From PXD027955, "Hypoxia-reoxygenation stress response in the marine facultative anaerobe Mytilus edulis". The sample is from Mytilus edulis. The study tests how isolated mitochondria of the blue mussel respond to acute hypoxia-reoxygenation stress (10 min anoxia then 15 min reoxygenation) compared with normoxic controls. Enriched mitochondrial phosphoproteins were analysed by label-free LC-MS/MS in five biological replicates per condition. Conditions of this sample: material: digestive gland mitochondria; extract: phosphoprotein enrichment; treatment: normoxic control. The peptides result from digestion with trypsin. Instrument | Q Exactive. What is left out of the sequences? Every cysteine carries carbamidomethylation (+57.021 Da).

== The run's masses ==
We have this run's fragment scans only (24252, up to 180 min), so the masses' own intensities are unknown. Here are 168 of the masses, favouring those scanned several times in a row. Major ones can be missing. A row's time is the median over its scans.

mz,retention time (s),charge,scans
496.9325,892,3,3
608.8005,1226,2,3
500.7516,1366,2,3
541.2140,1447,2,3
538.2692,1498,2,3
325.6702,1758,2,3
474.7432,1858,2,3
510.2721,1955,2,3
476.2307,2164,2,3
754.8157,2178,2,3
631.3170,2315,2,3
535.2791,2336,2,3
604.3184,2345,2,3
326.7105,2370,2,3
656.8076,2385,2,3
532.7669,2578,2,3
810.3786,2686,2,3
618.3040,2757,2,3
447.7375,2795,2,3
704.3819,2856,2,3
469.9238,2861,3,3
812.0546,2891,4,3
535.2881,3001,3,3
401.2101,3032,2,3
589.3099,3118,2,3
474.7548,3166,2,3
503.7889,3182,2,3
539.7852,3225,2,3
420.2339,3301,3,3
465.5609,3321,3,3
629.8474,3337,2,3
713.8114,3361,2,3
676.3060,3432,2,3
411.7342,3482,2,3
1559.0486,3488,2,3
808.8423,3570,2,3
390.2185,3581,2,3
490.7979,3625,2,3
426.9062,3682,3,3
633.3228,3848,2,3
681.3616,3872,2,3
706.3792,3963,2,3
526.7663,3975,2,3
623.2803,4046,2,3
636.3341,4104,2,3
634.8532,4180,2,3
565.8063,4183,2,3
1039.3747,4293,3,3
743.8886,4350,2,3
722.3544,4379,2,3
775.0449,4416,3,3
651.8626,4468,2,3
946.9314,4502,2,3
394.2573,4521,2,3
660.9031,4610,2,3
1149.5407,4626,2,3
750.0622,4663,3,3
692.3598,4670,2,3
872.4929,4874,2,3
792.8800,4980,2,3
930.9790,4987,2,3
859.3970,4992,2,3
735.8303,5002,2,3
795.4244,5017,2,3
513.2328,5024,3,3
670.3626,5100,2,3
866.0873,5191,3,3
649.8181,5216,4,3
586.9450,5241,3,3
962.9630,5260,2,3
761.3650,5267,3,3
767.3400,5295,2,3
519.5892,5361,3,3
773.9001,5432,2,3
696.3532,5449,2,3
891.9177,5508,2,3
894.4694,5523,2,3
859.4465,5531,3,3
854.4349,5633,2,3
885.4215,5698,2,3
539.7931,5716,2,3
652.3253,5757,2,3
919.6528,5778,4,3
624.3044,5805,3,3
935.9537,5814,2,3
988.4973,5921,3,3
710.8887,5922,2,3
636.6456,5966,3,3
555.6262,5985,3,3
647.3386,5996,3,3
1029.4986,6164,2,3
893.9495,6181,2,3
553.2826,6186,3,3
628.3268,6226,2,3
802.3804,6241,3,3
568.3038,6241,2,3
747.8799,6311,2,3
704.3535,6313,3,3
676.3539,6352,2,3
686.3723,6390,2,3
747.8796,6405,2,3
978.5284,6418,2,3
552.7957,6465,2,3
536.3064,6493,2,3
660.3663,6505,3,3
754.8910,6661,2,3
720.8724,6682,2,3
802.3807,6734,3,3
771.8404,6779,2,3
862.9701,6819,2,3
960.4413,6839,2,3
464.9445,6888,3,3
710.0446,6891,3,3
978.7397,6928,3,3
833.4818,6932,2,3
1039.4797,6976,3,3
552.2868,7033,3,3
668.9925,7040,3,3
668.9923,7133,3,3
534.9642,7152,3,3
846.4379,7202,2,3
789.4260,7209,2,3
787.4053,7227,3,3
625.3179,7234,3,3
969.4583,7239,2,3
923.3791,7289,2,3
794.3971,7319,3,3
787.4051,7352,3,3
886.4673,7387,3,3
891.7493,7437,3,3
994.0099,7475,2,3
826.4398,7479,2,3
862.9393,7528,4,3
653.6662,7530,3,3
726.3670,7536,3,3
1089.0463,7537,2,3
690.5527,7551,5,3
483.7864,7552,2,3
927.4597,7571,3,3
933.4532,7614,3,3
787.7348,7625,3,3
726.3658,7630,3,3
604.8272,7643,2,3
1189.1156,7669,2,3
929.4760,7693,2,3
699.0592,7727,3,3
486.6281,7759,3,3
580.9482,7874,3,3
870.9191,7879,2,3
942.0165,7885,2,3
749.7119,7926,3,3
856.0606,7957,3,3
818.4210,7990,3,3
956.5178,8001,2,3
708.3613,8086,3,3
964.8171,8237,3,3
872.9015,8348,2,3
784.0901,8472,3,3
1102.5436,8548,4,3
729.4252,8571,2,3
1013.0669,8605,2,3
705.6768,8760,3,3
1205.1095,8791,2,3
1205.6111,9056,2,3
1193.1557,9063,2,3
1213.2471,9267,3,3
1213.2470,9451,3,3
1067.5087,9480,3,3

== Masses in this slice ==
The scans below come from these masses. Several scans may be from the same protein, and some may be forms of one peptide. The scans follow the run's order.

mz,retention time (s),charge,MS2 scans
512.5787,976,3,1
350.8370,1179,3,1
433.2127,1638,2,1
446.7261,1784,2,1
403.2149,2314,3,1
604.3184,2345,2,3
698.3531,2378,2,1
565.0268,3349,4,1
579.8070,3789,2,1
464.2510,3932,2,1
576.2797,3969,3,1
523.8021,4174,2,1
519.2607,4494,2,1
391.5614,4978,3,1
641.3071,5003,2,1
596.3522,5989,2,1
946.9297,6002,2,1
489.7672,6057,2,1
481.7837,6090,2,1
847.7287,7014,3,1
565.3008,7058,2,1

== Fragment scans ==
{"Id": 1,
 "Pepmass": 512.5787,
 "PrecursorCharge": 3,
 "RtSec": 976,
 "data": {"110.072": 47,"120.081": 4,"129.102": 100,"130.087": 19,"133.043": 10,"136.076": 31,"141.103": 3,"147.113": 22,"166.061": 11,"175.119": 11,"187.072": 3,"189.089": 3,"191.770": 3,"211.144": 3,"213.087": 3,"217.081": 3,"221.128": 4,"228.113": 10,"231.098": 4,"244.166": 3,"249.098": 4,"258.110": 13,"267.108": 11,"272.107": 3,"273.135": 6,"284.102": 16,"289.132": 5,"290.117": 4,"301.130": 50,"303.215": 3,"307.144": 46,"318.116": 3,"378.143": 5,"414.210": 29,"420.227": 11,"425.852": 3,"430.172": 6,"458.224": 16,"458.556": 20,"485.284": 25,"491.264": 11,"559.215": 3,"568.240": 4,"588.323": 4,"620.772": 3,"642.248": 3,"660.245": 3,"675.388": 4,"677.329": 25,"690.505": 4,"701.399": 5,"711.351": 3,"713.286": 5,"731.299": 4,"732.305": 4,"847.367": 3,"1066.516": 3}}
Suggested sequence: YHEETAKGEAICK
Assignment confidence: 0.99
Source protein: UspA domain-containing protein (MEDL_60916, A0A8S3UYX3)
Fragment ions:
* 129.102 = y1-18
* 301.130 = b2
* 110.072 = H immonium
* 307.144 = y2
* 136.076 = Y immonium
* 677.329 = y6
* 147.113 = y1
* 458.556 = y12^3 13C
* 130.087 = y1-17
* 458.224 = y12^3
* 258.110 = int. GEA
* 491.264 = y4
* 420.227 = y3
* 267.108 = int. HE
* 133.043 = C(cam) immonium
* 273.135 = a2
* 430.172 = b3
* 713.286 = b6-18
* 289.132 = y2-18
* 731.299 = b6
* 290.117 = y2-17
* 231.098 = int. ET
* 249.098 = int. HE-18
* 559.215 = b4
* 213.087 = int. ET-18
* 187.072 = int. GE
* 642.248 = b5-18

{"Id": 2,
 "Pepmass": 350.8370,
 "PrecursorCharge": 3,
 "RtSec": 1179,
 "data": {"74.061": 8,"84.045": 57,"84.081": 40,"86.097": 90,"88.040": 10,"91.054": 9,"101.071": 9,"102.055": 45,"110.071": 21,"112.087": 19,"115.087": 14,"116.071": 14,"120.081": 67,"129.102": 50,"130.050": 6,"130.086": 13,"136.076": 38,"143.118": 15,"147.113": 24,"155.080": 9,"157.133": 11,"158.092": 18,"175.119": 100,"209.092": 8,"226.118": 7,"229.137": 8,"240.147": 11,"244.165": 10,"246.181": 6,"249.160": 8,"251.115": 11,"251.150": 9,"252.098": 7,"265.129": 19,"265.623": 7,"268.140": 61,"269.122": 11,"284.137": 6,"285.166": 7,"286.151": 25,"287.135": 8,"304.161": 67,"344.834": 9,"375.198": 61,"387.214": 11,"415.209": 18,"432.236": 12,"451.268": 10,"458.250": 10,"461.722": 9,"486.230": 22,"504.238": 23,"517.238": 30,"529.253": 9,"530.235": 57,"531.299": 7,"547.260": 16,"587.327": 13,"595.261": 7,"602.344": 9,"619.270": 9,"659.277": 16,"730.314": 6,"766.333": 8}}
Suggested sequence: QRFDEAER
Assignment confidence: 0.99
Source protein: MYO1 (MEDL_47296, A0A8S3TTT4)
Fragment ions:
* 175.119 = y1
* 120.081 = F immonium
* 304.161 = y2
* 375.198 = y3
* 268.140 = b2-17
* 84.045 = E-18 immonium
* 530.235 = b4-17
* 102.055 = E immonium
* 286.151 = y2-18
* 504.238 = y4
* 486.230 = y4-18
* 112.087 = R-17 immonium
* 265.129 = b4-18^2
* 158.092 = y1-17
* 415.209 = b3-17
* 547.260 = b4
* 659.277 = b5-17
* 432.236 = b3
* 88.040 = D immonium
* 619.270 = y5
* 101.071 = a1
* 344.834 = precursor-18^3
* 529.253 = b4-18
* 461.722 = y7^2
* 766.333 = y6
* 287.135 = y2-17
* 265.623 = b4-17^2
* 285.166 = b2
* 730.314 = b6-17

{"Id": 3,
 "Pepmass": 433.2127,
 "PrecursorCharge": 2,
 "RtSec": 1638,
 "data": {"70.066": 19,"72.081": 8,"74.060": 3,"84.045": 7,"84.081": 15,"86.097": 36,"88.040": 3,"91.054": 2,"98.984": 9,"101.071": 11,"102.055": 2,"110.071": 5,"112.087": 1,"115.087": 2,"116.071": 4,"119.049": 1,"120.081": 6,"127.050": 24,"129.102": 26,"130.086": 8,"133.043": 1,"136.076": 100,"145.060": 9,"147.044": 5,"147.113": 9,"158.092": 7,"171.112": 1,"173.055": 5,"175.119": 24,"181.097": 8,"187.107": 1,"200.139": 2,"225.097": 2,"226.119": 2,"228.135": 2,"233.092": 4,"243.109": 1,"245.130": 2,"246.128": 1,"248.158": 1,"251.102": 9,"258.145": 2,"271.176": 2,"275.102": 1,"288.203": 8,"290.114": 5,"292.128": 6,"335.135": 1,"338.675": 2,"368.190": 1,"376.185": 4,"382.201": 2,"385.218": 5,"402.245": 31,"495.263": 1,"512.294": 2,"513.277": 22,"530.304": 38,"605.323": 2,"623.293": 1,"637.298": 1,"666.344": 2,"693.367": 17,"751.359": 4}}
Suggested sequence: GDYQNIR
Assignment confidence: 0.99
Source protein: MYO1 (MEDL_47296, A0A8S3TTT4)
Fragment ions:
* 136.076 = Y immonium
* 530.304 = y4
* 86.097 = L/I immonium
* 402.245 = y3
* 175.119 = y1
* 513.277 = y4-17
* 693.367 = y5
* 101.071 = Q immonium
* 145.060 = a2
* 288.203 = y2
* 84.045 = Q-17 immonium
* 158.092 = y1-17
* 292.128 = int. YQ
* 173.055 = b2
* 385.218 = y3-17
* 88.040 = D immonium
* 271.176 = y2-17
* 512.294 = y4-18
* 338.675 = y5-17^2
* 228.135 = int. NI
* 200.139 = int. NI-28
* 243.109 = int. QN
* 112.087 = R-17 immonium

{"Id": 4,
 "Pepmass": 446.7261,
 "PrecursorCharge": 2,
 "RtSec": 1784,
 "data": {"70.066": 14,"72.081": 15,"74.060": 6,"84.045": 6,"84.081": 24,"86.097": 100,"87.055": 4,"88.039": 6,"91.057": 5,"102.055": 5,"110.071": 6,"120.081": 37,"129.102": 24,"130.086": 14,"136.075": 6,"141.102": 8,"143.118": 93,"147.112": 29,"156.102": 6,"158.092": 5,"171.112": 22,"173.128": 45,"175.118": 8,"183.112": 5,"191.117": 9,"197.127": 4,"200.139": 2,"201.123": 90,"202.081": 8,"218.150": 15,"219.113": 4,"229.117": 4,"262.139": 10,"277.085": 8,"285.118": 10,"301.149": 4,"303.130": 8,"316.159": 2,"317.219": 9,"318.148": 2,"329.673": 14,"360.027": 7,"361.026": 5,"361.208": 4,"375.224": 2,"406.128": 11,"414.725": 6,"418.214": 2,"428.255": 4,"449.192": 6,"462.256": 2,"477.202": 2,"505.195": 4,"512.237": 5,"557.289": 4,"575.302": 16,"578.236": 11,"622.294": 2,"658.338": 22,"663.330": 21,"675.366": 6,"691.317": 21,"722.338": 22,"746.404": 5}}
Suggested sequence: GLM(ox)EEVAK
Assignment confidence: 0.99
Source protein: Large ribosomal subunit protein eL24 (MEDL_51854, A0A8S3U0X8)
Fragment ions:
* 86.097 = L/I immonium
* 143.118 = a2
* 201.123 = y2-17
* 147.112 = y1
* 129.102 = y1-18
* 84.081 = K-17 immonium
* 722.338 = y6
* 658.338 = y6-64
* 171.112 = b2
* 575.302 = y5
* 72.081 = V immonium
* 218.150 = y2
* 130.086 = y1-17
* 406.128 = int. M(ox)EE
* 317.219 = y3
* 277.085 = int. M(ox)E
* 84.045 = E-18 immonium
* 414.725 = precursor-64^2
* 102.055 = E immonium
* 512.237 = b5-64
* 505.195 = int. M(ox)EEV
* 557.289 = y5-18
* 229.117 = int. EV
* 318.148 = b3
* 200.139 = y2-18
* 418.214 = y7^2

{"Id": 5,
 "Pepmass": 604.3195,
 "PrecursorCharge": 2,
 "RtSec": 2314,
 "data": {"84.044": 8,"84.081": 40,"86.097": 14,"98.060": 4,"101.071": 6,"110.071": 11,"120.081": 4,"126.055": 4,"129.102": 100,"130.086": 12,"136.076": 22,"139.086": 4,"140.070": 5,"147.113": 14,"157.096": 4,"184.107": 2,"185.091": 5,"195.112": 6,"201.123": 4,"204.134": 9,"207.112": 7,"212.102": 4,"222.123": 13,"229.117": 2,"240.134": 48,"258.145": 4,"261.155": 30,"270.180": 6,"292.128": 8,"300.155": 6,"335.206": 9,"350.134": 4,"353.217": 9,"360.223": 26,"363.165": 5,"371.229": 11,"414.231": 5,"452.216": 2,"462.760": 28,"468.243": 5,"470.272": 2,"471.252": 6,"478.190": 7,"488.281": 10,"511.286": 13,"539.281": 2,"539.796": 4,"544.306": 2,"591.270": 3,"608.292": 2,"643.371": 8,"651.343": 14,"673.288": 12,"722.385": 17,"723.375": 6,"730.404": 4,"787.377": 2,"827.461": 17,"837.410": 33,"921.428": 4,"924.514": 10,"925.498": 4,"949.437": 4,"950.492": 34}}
Suggested sequence: EKLDAYQVGGK
Assignment confidence: 0.99
Source protein: UspA domain-containing protein (MEDL_60916, A0A8S3UYX3)
Fragment ions:
* 129.102 = y1-18
* 240.134 = b2-18
* 84.081 = K-17 immonium
* 950.492 = y9
* 837.410 = y8
* 261.155 = y3
* 360.223 = y4
* 136.076 = Y immonium
* 722.385 = y7
* 147.113 = y1
* 86.097 = L/I immonium
* 651.343 = y6
* 130.086 = y1-17
* 371.229 = b3
* 488.281 = y5
* 204.134 = y2
* 353.217 = b3-18
* 292.128 = int. YQ
* 84.044 = E-18 immonium
* 478.190 = int. DAYQ
* 471.252 = y5-17
* 300.155 = int. LDA
* 101.071 = Q immonium
* 363.165 = int. AYQ
* 468.243 = b4-18
* 258.145 = b2
* 157.096 = int. VG
* 539.796 = y10^2
* 350.134 = int. DAY
* 201.123 = int. LD-28
* 539.281 = b5-18
* 229.117 = int. LD

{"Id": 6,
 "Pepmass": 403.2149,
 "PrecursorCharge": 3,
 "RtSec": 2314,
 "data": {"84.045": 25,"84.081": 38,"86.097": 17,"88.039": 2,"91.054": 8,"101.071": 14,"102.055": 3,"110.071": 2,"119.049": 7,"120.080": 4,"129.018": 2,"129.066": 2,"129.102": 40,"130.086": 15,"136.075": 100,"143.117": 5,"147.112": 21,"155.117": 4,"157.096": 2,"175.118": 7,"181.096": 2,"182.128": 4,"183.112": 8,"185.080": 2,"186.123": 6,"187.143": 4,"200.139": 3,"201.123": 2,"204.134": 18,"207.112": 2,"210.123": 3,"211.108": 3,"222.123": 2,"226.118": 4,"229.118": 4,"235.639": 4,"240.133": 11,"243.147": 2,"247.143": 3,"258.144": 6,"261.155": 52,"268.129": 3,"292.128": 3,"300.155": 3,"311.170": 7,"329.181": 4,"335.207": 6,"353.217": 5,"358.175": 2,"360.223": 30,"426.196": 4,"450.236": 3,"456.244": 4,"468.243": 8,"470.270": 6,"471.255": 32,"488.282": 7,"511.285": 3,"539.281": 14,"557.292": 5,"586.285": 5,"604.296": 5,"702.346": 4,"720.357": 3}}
Same neutral mass as scan 5, at another charge and at about the same time. The peaks in common include scan 5's b2, y1, y2, y3, y4 and y5.
Suggested sequence: EKLDAYQVGGK
Assignment confidence: 0.99
Source protein: UspA domain-containing protein (MEDL_60916, A0A8S3UYX3)
Fragment ions:
* 136.075 = Y immonium
* 261.155 = y3
* 129.102 = y1-18
* 84.081 = K-17 immonium
* 471.255 = y5-17
* 360.223 = y4
* 84.045 = E-18 immonium
* 147.112 = y1
* 204.134 = y2
* 86.097 = L/I immonium
* 130.086 = y1-17
* 101.071 = Q immonium
* 539.281 = b5-18
* 240.133 = b2-18
* 468.243 = b4-18
* 488.282 = y5
* 186.123 = y2-18
* 258.144 = b2
* 557.292 = b5
* 353.217 = b3-18
* 229.118 = int. LD
* 702.346 = b6-18
* 300.155 = int. LDA
* 720.357 = b6
* 292.128 = int. YQ
* 102.055 = a1
* 243.147 = y3-18
* 88.039 = D immonium
* 157.096 = int. VG
* 201.123 = int. LD-28

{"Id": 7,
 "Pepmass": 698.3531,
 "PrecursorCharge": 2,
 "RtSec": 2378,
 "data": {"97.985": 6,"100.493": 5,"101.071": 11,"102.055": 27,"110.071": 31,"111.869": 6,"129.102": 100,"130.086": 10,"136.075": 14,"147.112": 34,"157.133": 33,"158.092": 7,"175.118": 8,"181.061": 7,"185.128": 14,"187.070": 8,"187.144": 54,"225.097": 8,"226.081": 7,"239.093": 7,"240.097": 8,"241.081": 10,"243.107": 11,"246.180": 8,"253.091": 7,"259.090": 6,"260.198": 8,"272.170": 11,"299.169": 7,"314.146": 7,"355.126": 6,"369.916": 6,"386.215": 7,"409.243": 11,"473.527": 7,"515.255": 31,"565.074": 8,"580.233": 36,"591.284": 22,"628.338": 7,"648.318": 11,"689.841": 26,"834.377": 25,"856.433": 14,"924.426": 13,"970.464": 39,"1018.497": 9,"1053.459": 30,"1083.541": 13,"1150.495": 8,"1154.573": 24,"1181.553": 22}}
Suggested sequence: TLKEEQEEYVK
Assignment confidence: 0.99
Source protein: MYO1 (MEDL_47296, A0A8S3TTT4)
Fragment ions:
* 129.102 = y1-18
* 187.144 = a2
* 147.112 = y1
* 1053.459 = y8
* 102.055 = E immonium
* 689.841 = precursor-17^2
* 591.284 = y9^2
* 1181.553 = y9
* 136.075 = Y immonium
* 924.426 = y7
* 409.243 = y3
* 101.071 = Q immonium
* 130.086 = y1-17
* 246.180 = y2

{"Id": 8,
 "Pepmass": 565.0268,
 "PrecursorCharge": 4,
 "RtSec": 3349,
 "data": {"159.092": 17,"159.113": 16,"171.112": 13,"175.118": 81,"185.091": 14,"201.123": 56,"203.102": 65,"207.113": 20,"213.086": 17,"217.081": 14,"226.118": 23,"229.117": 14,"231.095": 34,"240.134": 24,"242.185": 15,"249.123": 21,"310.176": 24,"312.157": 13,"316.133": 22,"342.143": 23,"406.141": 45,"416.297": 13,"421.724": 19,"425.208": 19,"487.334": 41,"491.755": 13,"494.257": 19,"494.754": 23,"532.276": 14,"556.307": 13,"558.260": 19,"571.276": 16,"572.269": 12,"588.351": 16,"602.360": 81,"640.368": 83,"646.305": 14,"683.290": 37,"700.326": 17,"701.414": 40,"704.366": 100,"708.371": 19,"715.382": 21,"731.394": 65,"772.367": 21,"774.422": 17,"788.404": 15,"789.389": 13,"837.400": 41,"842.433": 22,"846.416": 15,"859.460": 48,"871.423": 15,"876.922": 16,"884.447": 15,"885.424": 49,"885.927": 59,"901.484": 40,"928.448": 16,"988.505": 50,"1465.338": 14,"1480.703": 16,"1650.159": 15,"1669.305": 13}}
Suggested sequence: TEEKPPTEEEVEQEDALKR
Assignment confidence: 0.99
Source protein: CAPNN (MEDL_14116, A0A8S3QR75)
Fragment ions:
* 175.118 = y1
* 602.360 = y5
* 203.102 = a2
* 731.394 = y6
* 885.927 = y15^2 13C
* 988.505 = y8
* 885.424 = y15^2
* 859.460 = y7
* 487.334 = y4
* 683.290 = int. PPTEEE
* 231.095 = b2
* 494.754 = y8^2
* 842.433 = y7-17
* 421.724 = y7-17^2
* 213.086 = b2-18
* 876.922 = y15-17^2
* 416.297 = y3

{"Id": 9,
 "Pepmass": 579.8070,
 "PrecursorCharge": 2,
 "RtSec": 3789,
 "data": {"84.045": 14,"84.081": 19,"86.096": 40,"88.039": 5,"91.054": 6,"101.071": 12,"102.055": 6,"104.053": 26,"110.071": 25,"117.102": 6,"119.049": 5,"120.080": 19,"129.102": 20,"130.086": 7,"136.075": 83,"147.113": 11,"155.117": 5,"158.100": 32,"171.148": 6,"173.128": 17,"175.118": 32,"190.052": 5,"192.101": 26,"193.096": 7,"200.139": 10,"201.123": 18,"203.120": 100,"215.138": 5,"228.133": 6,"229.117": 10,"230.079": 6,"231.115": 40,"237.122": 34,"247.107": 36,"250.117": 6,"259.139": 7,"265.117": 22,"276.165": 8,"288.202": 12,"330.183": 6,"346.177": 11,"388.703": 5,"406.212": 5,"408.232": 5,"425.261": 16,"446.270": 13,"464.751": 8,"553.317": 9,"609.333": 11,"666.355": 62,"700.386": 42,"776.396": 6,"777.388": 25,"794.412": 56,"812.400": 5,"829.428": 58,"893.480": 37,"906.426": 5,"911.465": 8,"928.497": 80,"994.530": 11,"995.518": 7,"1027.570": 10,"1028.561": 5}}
Suggested sequence: MVVEFQHLR
Assignment confidence: 0.99
Source protein: ATPeV0D (MEDL_29133, A0A8S3S0H0)
Fragment ions:
* 203.120 = a2
* 928.497 = y7
* 829.428 = y6
* 700.386 = y5
* 86.096 = L/I immonium
* 231.115 = b2
* 175.118 = y1
* 104.053 = M immonium
* 110.071 = H immonium
* 120.080 = F immonium
* 201.123 = int. VE-28
* 425.261 = y3
* 84.045 = E-18 immonium
* 101.071 = Q immonium
* 288.202 = y2
* 229.117 = int. VE
* 1027.570 = y8
* 553.317 = y4
* 911.465 = y7-17
* 464.751 = y7^2
* 330.183 = b3
* 102.055 = E immonium
* 406.212 = y6-18^2
* 408.232 = y3-17
* 812.400 = y6-17

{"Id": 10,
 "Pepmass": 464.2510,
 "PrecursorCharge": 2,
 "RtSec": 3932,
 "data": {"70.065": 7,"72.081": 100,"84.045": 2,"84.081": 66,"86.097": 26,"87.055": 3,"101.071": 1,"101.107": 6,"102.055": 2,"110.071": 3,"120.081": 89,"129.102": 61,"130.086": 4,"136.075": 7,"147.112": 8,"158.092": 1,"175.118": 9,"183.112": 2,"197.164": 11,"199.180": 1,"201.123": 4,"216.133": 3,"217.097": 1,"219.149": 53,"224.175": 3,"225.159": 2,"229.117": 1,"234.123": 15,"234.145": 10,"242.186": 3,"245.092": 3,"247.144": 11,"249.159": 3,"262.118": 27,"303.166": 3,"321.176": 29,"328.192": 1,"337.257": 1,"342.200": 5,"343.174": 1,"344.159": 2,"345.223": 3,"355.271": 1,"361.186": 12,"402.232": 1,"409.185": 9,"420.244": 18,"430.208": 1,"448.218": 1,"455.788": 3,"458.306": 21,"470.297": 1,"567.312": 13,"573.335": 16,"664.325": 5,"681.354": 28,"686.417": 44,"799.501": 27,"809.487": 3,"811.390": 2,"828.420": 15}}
Suggested sequence: VFNFVSSK
Assignment confidence: 0.99
Source protein: Large ribosomal subunit protein eL24 (MEDL_51854, A0A8S3U0X8)
Fragment ions:
* 72.081 = V immonium
* 120.081 = F immonium
* 84.081 = K-17 immonium
* 129.102 = y1-18
* 219.149 = a2
* 321.176 = y3
* 681.354 = y6
* 262.118 = int. FN
* 420.244 = y4
* 234.123 = int. FN-28
* 828.420 = y7
* 567.312 = y5
* 361.186 = b3
* 247.144 = b2
* 234.145 = y2
* 409.185 = int. FNF
* 147.112 = y1
* 101.107 = K immonium
* 664.325 = y6-17
* 130.086 = y1-17
* 216.133 = y2-18
* 87.055 = N immonium
* 303.166 = y3-18
* 811.390 = y7-17
* 344.159 = b3-17
* 402.232 = y4-18
* 448.218 = int. NFVS
* 343.174 = b3-18
Apparently also in the isolation window: KLLDIVAR/2 at m/z 464.30, with y1 175.118, b2 242.186, y3 345.223, b3 355.271, y4 458.306, b4 470.297, y5 573.335, y6 686.417, y7 799.501

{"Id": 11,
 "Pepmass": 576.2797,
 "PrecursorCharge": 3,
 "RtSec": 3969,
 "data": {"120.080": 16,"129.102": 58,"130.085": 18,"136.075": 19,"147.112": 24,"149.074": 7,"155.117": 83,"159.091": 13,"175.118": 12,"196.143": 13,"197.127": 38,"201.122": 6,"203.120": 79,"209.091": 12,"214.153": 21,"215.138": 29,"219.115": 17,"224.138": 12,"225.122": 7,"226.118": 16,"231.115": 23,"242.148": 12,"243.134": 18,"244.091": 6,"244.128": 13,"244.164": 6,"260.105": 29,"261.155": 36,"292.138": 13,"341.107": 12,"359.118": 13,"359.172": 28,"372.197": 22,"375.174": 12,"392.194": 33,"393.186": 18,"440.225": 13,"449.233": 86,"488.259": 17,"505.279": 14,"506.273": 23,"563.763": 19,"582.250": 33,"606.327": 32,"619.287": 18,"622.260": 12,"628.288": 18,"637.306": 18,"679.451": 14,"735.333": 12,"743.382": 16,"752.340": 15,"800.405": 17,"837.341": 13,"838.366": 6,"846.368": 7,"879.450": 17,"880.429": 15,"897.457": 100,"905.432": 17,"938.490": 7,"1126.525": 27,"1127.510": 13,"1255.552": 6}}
Suggested sequence: VMQLEGGDPGHTIMNK
Assignment confidence: 0.99
Source protein: UspA domain-containing protein (MEDL_60916, A0A8S3UYX3)
Fragment ions:
* 897.457 = y8
* 449.233 = y8^2
* 203.120 = a2
* 129.102 = y1-18
* 197.127 = int. TI-18
* 261.155 = y2
* 392.194 = y3
* 606.327 = y5
* 215.138 = int. TI
* 260.105 = int. MQ
* 359.172 = b3
* 1126.525 = y11
* 147.112 = y1
* 231.115 = b2
* 506.273 = int. PGHTI
* 372.197 = y6^2
* 214.153 = int. QL-28
* 563.763 = y11^2
* 130.085 = y1-17
* 628.288 = y12^2
* 619.287 = y12-18^2
* 637.306 = int. PGHTIM
* 243.134 = int. LE
* 393.186 = int. PGHT
* 879.450 = y8-18
* 800.405 = y7
* 743.382 = y6
* 880.429 = y8-17
* 505.279 = y4
* 244.128 = y2-17
* 292.138 = int. PGH
* 359.118 = int. EGGD
* 440.225 = y8-18^2
* 242.148 = int. QL
* 225.122 = int. LE-18
* 244.091 = int. EGG

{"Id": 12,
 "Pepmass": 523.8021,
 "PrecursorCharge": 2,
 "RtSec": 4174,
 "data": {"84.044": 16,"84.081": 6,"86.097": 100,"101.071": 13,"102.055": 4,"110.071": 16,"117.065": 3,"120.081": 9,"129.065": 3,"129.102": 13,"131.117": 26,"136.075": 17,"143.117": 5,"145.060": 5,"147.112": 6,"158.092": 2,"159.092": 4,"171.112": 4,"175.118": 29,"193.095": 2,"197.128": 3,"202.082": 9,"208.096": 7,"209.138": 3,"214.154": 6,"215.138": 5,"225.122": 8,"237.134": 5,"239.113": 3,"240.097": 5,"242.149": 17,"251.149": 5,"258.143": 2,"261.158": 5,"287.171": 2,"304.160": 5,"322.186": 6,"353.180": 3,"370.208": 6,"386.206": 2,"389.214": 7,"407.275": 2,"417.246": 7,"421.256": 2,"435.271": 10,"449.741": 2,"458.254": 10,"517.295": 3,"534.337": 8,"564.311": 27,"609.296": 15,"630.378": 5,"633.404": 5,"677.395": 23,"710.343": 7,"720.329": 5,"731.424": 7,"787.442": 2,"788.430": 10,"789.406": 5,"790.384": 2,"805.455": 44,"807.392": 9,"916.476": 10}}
Suggested sequence: LQQIFIER
Assignment confidence: 0.99
Source protein: MYO1 (MEDL_47296, A0A8S3TTT4)
Fragment ions:
* 86.097 = L/I immonium
* 805.455 = y6
* 175.118 = y1
* 564.311 = y4
* 677.395 = y5
* 242.149 = b2
* 84.044 = E-18 immonium
* 101.071 = Q immonium
* 458.254 = y7-18^2
* 788.430 = y6-17
* 916.476 = y7-17
* 120.081 = F immonium
* 225.122 = b2-17
* 389.214 = int. QIF
* 417.246 = y3
* 214.154 = a2
* 370.208 = b3
* 304.160 = y2
* 261.158 = int. IF
* 102.055 = E immonium
* 353.180 = b3-17
* 158.092 = y1-17
* 787.442 = y6-18

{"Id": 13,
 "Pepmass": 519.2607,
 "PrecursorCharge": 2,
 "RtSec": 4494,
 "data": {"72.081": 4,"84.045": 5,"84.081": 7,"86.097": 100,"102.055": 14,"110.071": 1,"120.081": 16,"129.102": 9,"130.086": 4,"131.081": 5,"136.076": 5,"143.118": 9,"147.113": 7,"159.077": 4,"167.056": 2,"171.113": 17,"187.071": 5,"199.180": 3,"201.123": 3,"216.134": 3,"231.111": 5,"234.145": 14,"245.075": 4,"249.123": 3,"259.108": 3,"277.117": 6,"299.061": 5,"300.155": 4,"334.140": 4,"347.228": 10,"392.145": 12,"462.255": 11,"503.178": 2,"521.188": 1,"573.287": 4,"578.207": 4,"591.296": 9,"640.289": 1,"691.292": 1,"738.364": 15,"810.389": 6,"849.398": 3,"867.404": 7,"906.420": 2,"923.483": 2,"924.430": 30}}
Suggested sequence: LGEFEDLSK
Assignment confidence: 0.99
Source protein: TBCB (MEDL_68727, A0A8S3VQ39)
Fragment ions:
* 86.097 = L/I immonium
* 924.430 = y8
* 171.113 = b2
* 120.081 = F immonium
* 738.364 = y6
* 234.145 = y2
* 102.055 = E immonium
* 392.145 = int. FED
* 462.255 = y4
* 347.228 = y3
* 129.102 = y1-18
* 143.118 = a2
* 591.296 = y5
* 147.113 = y1
* 84.081 = K-17 immonium
* 867.404 = y7
* 277.117 = int. EF
* 187.071 = int. GE
* 84.045 = E-18 immonium
* 130.086 = y1-17
* 300.155 = b3
* 573.287 = y5-18
* 334.140 = int. GEF
* 245.075 = int. ED
* 159.077 = int. GE-28
* 216.134 = y2-18
* 249.123 = int. EF-28
* 849.398 = y7-18
* 201.123 = int. LS
* 259.108 = int. EF-18
* 906.420 = y8-18
* 691.292 = b6
* 521.188 = int. EFED

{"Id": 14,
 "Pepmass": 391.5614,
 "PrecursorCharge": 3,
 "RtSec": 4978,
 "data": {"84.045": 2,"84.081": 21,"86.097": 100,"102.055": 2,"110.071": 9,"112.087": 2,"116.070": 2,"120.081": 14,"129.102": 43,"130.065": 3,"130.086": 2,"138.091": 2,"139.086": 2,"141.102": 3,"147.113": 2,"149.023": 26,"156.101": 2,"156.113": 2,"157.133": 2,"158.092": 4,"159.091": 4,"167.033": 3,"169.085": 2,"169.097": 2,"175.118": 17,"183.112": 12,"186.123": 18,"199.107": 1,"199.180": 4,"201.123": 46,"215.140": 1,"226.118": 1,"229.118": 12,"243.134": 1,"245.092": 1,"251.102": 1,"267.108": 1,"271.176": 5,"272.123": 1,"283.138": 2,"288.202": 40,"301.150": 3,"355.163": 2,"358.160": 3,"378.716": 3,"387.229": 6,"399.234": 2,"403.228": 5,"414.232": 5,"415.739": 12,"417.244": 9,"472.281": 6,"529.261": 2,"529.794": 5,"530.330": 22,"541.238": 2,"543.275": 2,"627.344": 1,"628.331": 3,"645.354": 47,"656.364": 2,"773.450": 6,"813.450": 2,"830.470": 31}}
Suggested sequence: LDLGKDLEIR picked at isotope +1
Assignment confidence: 0.90
Source protein: HSP90A (MEDL_57432, A0A8S3UNI6)
Fragment ions:
* 86.097 = L/I immonium
* 645.354 = y5
* 201.123 = a2
* 288.202 = y2
* 830.470 = y7
* 530.330 = y4
* 84.081 = K-17 immonium
* 186.123 = int. GK
* 175.118 = y1
* 229.118 = b2
* 415.739 = y7^2
* 417.244 = y3
* 472.281 = y8^2
* 773.450 = y6
* 387.229 = y6^2
* 529.794 = y9^2
* 414.232 = int. DLGK
* 271.176 = y2-17
* 158.092 = y1-17
* 378.716 = y6-17^2
* 628.331 = y5-17
* 358.160 = int. DLE
* 301.150 = int. GKD
* 813.450 = y7-17
* 84.045 = E-18 immonium
* 102.055 = E immonium
* 399.234 = y3-18
* 112.087 = R-17 immonium
* 243.134 = int. LE
* 627.344 = y5-18
* 215.140 = int. LE-28

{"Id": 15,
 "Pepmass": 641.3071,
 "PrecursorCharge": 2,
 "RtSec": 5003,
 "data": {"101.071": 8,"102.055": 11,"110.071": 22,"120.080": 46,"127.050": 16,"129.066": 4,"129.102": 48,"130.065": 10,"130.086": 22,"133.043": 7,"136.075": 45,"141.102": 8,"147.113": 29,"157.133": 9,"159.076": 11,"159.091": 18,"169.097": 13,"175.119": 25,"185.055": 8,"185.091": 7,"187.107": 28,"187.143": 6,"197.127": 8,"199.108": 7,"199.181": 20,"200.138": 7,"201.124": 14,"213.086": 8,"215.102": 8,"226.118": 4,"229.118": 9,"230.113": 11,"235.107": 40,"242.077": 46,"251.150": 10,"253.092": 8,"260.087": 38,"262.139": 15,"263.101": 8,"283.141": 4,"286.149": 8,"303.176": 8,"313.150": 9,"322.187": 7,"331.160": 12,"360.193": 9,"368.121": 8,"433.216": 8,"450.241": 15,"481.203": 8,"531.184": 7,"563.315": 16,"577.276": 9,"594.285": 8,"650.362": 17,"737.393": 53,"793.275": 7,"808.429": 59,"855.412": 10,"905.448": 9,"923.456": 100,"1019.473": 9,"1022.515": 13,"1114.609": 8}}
Suggested sequence: GSDVDASSLFQR
Assignment confidence: 0.99
Source protein: Caspase-3 (MEDL_25974, A0A8S3RS31)
Fragment ions:
* 923.456 = y8
* 808.429 = y7
* 737.393 = y6
* 242.077 = b3-18
* 120.080 = F immonium
* 260.087 = b3
* 187.107 = int. DV-28
* 175.119 = y1
* 650.362 = y5
* 127.050 = b2-18
* 450.241 = y3
* 201.124 = int. SL
* 1022.515 = y9
* 159.076 = int. AS
* 360.193 = y6-18^2
* 905.448 = y8-18
* 101.071 = Q immonium
* 303.176 = y2
* 433.216 = y3-17
* 286.149 = y2-17
* 215.102 = int. DV

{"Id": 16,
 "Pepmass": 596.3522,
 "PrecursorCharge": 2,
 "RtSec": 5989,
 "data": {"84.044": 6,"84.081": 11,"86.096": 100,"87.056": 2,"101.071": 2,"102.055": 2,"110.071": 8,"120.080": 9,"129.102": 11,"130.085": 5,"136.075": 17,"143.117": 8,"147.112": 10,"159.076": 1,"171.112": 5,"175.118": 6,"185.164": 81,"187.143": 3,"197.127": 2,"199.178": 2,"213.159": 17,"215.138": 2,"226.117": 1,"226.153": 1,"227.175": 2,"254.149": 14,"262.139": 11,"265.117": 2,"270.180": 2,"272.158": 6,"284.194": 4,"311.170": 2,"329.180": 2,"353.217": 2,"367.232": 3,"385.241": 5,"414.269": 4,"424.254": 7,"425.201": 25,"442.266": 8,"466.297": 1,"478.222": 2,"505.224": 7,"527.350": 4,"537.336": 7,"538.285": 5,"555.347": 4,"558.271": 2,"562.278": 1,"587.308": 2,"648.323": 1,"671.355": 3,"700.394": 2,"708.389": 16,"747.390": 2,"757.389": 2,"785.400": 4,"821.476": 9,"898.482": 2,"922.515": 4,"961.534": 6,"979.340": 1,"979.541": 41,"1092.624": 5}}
Suggested sequence: VIGTLLGIYDK
Assignment confidence: 0.99
Source protein: Eukaryotic translation initiation factor 3 subunit F (MEDL_10729, A0A8S3QMD8)
Fragment ions:
* 86.096 = L/I immonium
* 185.164 = a2
* 979.541 = y9
* 425.201 = y3
* 213.159 = b2
* 136.075 = Y immonium
* 708.389 = y6
* 254.149 = int. IGT-18
* 129.102 = y1-18
* 262.139 = y2
* 84.081 = K-17 immonium
* 147.112 = y1
* 821.476 = y7
* 143.117 = int. IG-28
* 272.158 = int. IGT
* 961.534 = y9-18
* 171.112 = int. IG
* 538.285 = y4
* 130.085 = y1-17
* 1092.624 = y10
* 385.241 = int. IGTL
* 922.515 = y8
* 284.194 = int. LLG
* 187.143 = int. TL-28
* 270.180 = b3
* 353.217 = b4-18
* 227.175 = int. LL
* 199.178 = int. LL-28
* 215.138 = int. TL
* 197.127 = int. TL-18
* 159.076 = int. GT
* 466.297 = b5-18

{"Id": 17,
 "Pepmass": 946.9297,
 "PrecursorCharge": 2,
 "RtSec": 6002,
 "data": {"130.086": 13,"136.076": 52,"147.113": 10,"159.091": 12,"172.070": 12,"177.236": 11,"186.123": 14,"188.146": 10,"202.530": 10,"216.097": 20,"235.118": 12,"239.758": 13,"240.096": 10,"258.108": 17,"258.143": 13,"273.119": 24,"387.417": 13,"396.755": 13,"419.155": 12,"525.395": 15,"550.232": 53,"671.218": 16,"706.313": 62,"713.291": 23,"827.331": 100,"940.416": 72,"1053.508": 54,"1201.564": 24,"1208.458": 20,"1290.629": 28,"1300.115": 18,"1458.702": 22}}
Suggested sequence: TNGYEQFIINYCNEK
Assignment confidence: 0.99
Source protein: MYO1 (MEDL_47296, A0A8S3TTT4)
Fragment ions:
* 827.331 = y6
* 940.416 = y7
* 1053.508 = y8
* 550.232 = y4
* 136.076 = Y immonium
* 273.119 = b3
* 713.291 = y5
* 216.097 = b2
* 258.108 = int. EQ
* 258.143 = y2-18
* 130.086 = y1-17
* 419.155 = b4-17
* 172.070 = int. NG
* 240.096 = int. EQ-18
* 147.113 = y1

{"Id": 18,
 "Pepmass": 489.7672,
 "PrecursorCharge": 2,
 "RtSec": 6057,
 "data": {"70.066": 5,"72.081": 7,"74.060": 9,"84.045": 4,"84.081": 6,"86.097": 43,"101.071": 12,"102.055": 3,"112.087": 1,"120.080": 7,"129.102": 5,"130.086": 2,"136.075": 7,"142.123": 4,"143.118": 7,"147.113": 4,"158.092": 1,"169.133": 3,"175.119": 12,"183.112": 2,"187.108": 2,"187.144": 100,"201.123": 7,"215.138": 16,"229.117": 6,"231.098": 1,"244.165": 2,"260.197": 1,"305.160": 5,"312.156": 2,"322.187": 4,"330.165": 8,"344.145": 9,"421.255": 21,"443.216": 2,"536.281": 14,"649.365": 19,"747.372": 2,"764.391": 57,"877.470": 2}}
Suggested sequence: TLDIDVFR
Assignment confidence: 0.99
Source protein: MYO1 (MEDL_47296, A0A8S3TTT4)
Fragment ions:
* 187.144 = a2
* 764.391 = y6
* 86.097 = L/I immonium
* 421.255 = y3
* 649.365 = y5
* 215.138 = b2
* 536.281 = y4
* 175.119 = y1
* 74.060 = a1
* 344.145 = int. DID
* 330.165 = b3
* 201.123 = int. LD-28
* 72.081 = V immonium
* 120.080 = F immonium
* 229.117 = int. LD
* 305.160 = y2-17
* 322.187 = y2
* 312.156 = b3-18
* 877.470 = y7
* 747.372 = y6-17
* 443.216 = int. DIDV
* 158.092 = y1-17
* 112.087 = R-17 immonium

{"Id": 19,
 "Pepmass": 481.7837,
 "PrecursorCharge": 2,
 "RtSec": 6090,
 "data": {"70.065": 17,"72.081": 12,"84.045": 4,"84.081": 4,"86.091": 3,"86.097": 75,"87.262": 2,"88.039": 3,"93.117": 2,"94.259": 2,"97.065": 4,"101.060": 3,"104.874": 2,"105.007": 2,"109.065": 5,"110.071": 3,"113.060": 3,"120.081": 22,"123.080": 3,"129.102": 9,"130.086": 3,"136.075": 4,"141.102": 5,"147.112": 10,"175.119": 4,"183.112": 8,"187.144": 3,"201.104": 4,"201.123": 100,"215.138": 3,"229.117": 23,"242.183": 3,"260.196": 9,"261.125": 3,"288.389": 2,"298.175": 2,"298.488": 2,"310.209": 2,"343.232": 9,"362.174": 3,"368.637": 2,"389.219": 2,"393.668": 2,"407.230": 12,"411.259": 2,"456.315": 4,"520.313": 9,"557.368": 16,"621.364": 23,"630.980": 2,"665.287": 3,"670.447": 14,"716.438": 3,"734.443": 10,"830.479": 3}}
Suggested sequence: DLLTIM(ox)LK
Assignment confidence: 0.99
Source protein: CAPNN (MEDL_14116, A0A8S3QR75)
Fragment ions:
* 201.123 = a2
* 86.097 = L/I immonium
* 229.117 = b2
* 621.364 = y5
* 670.447 = y6-64
* 407.230 = y3
* 734.443 = y6
* 147.112 = y1
* 129.102 = y1-18
* 343.232 = y3-64
* 520.313 = y4
* 260.196 = y2
* 84.081 = K-17 immonium
* 456.315 = y4-64
* 716.438 = y6-18
* 261.125 = int. IM(ox)
* 187.144 = int. LT-28
* 215.138 = int. LT
* 130.086 = y1-17
* 362.174 = int. TIM(ox)
* 242.183 = y2-18
* 88.039 = a1
* 389.219 = y3-18

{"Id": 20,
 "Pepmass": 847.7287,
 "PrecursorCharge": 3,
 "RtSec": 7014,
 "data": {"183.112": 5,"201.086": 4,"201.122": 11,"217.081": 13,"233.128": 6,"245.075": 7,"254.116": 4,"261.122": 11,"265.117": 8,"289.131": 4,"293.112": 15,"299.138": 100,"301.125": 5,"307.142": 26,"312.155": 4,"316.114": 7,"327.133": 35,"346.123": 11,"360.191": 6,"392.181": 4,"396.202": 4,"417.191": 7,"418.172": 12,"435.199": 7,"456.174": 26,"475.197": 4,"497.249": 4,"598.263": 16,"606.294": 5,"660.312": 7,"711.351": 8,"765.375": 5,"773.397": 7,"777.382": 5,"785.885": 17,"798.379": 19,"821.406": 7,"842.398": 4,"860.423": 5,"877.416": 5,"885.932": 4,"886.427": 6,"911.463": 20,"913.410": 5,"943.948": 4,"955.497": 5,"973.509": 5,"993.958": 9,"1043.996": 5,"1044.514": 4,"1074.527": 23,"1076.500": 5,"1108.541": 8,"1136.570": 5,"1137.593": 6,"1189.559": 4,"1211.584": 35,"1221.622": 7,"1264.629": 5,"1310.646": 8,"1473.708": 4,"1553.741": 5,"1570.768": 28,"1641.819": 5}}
Suggested sequence: YYEVTDEAPYVHYLSLYQCK
Assignment confidence: 0.99
Source protein: Coronin (MEDL_16865, A0A8S3R524)
Fragment ions:
* 299.138 = a2
* 327.133 = b2
* 1211.584 = y9
* 1570.768 = y12
* 456.174 = b3
* 307.142 = y2
* 1074.527 = y8
* 911.463 = y7
* 798.379 = y6
* 785.885 = y12^2
* 598.263 = y4
* 293.112 = int. YE
* 217.081 = int. TD
* 418.172 = y3-17
* 261.122 = int. PY
* 201.122 = int. VT
* 346.123 = int. TDE
* 993.958 = y16^2
* 265.117 = int. YE-28
* 711.351 = y5
* 1310.646 = y10
* 821.406 = y13^2
* 773.397 = int. PYVHYL
* 245.075 = int. DE
* 435.199 = y3
* 316.114 = int. DEA
* 660.312 = int. PYVHY
* 417.191 = y3-18
* 233.128 = int. PY-28
* 360.191 = int. PYV
* 886.427 = y14^2 13C
* 777.382 = y12-17^2
* 183.112 = int. VT-18
* 1641.819 = y13
* 877.416 = y14-17^2
* 606.294 = y9^2
* 1553.741 = y12-17
* 1473.708 = y11
* 497.249 = int. PYVH
* 1189.559 = y19^2
* 885.932 = y14^2
* 392.181 = int. YEV
* 201.086 = int. EA
* 289.131 = y2-18

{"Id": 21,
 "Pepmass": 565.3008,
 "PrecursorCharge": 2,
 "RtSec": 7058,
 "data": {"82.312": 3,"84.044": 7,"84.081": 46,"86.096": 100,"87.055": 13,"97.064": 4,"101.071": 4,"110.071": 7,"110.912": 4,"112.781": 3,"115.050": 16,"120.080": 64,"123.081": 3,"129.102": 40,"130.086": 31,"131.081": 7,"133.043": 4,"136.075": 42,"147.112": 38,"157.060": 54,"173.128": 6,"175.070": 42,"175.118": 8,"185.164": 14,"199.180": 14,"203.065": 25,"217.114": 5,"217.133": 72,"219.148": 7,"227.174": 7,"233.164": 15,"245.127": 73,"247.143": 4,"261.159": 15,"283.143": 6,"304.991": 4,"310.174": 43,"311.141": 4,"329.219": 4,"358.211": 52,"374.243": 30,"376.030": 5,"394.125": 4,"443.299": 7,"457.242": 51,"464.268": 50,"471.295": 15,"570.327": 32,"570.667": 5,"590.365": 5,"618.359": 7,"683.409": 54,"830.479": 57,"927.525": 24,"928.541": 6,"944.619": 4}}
Suggested sequence: SDPFLIFYK
Assignment confidence: 0.99
Source protein: Nicotinic receptor-associated protein 1,Protein BONZAI 1,Copine-E,Copine-5,Protein BONZAI 2,Copine-8,Copine-1,Copine-2,Copine-A,Copine-4,Copine-B,Cop ine-9,Copine-7,Copine-6,Copine-3 (MEDL_12388, A0A8S3QL98)
Fragment ions:
* 86.096 = L/I immonium
* 245.127 = int. PF
* 217.133 = int. PF-28
* 120.080 = F immonium
* 830.479 = y6
* 683.409 = y5
* 358.211 = int. PFL
* 457.242 = y3
* 464.268 = y7^2
* 84.081 = K-17 immonium
* 310.174 = y2
* 175.070 = a2
* 136.075 = Y immonium
* 129.102 = y1-18
* 147.112 = y1
* 570.327 = y4
* 130.086 = y1-17
* 374.243 = int. FLI
* 203.065 = b2
* 927.525 = y7
* 471.295 = int. PFLI
* 261.159 = int. FL
* 233.164 = int. FL-28
* 199.180 = int. LI-28
* 227.174 = int. LI
* 618.359 = int. PFLIF

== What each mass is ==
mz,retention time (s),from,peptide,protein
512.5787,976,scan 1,YHEETAKGEAICK,UspA domain-containing protein (A0A8S3UYX3)
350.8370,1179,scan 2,QRFDEAER,MYO1 (A0A8S3TTT4)
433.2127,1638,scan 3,GDYQNIR,MYO1 (A0A8S3TTT4)
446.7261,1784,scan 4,GLM(ox)EEVAK,Large ribosomal subunit protein eL24 (A0A8S3U0X8)
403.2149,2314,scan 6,EKLDAYQVGGK,UspA domain-containing protein (A0A8S3UYX3)
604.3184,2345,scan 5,EKLDAYQVGGK,UspA domain-containing protein (A0A8S3UYX3)
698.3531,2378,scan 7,TLKEEQEEYVK,MYO1 (A0A8S3TTT4)
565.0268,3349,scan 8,TEEKPPTEEEVEQEDALKR,CAPNN (A0A8S3QR75)
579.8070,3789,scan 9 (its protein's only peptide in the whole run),MVVEFQHLR,ATPeV0D (A0A8S3S0H0) (rests on one peptide)
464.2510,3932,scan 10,VFNFVSSK,Large ribosomal subunit protein eL24 (A0A8S3U0X8)
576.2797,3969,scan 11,VMQLEGGDPGHTIMNK,UspA domain-containing protein (A0A8S3UYX3)
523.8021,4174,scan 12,LQQIFIER,MYO1 (A0A8S3TTT4)
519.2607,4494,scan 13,LGEFEDLSK,TBCB (A0A8S3VQ39)
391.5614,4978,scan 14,LDLGKDLEIR picked at isotope +1,HSP90A (A0A8S3UNI6)
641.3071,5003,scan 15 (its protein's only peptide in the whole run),GSDVDASSLFQR,Caspase-3 (A0A8S3RS31) (rests on one peptide)
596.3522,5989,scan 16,VIGTLLGIYDK,Eukaryotic translation initiation factor 3 subunit F (A0A8S3QMD8)
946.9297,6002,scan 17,TNGYEQFIINYCNEK,MYO1 (A0A8S3TTT4)
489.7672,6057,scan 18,TLDIDVFR,MYO1 (A0A8S3TTT4)
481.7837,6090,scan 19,DLLTIM(ox)LK,CAPNN (A0A8S3QR75)
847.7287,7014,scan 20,YYEVTDEAPYVHYLSLYQCK,Coronin (A0A8S3R524)
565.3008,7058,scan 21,SDPFLIFYK,"Nicotinic receptor-associated protein 1,Protein BONZAI 1,Copine-E,Copine-5,Protein BONZAI 2,Copine-8,Copine-1,Copine-2,Copine-A,Copine-4,Copine-B,Cop ine-9,Copine-7,Copine-6,Copine-3 (A0A8S3QL98)"

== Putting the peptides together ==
- Scans 1, 5, 6 and 11: 3 peptides of UspA domain-containing protein (MEDL_60916, A0A8S3UYX3). These scans cover residues 70-82 and 86-112 of its 156 residues.
- Scans 2, 3, 7, 12, 17 and 18: 6 peptides of MYO1 (MEDL_47296, A0A8S3TTT4). These scans cover residues 144-177, 257-264, 605-612 and 642-648 of its 817 residues.
- Scans 4 and 10: 2 peptides of Large ribosomal subunit protein eL24 (MEDL_51854, A0A8S3U0X8). These scans cover residues 28-35 and 62-69 of its 154 residues.
- Scans 8 and 19: 2 peptides of CAPNN (MEDL_14116, A0A8S3QR75). These scans cover residues 138-145 and 472-490 of its 653 residues.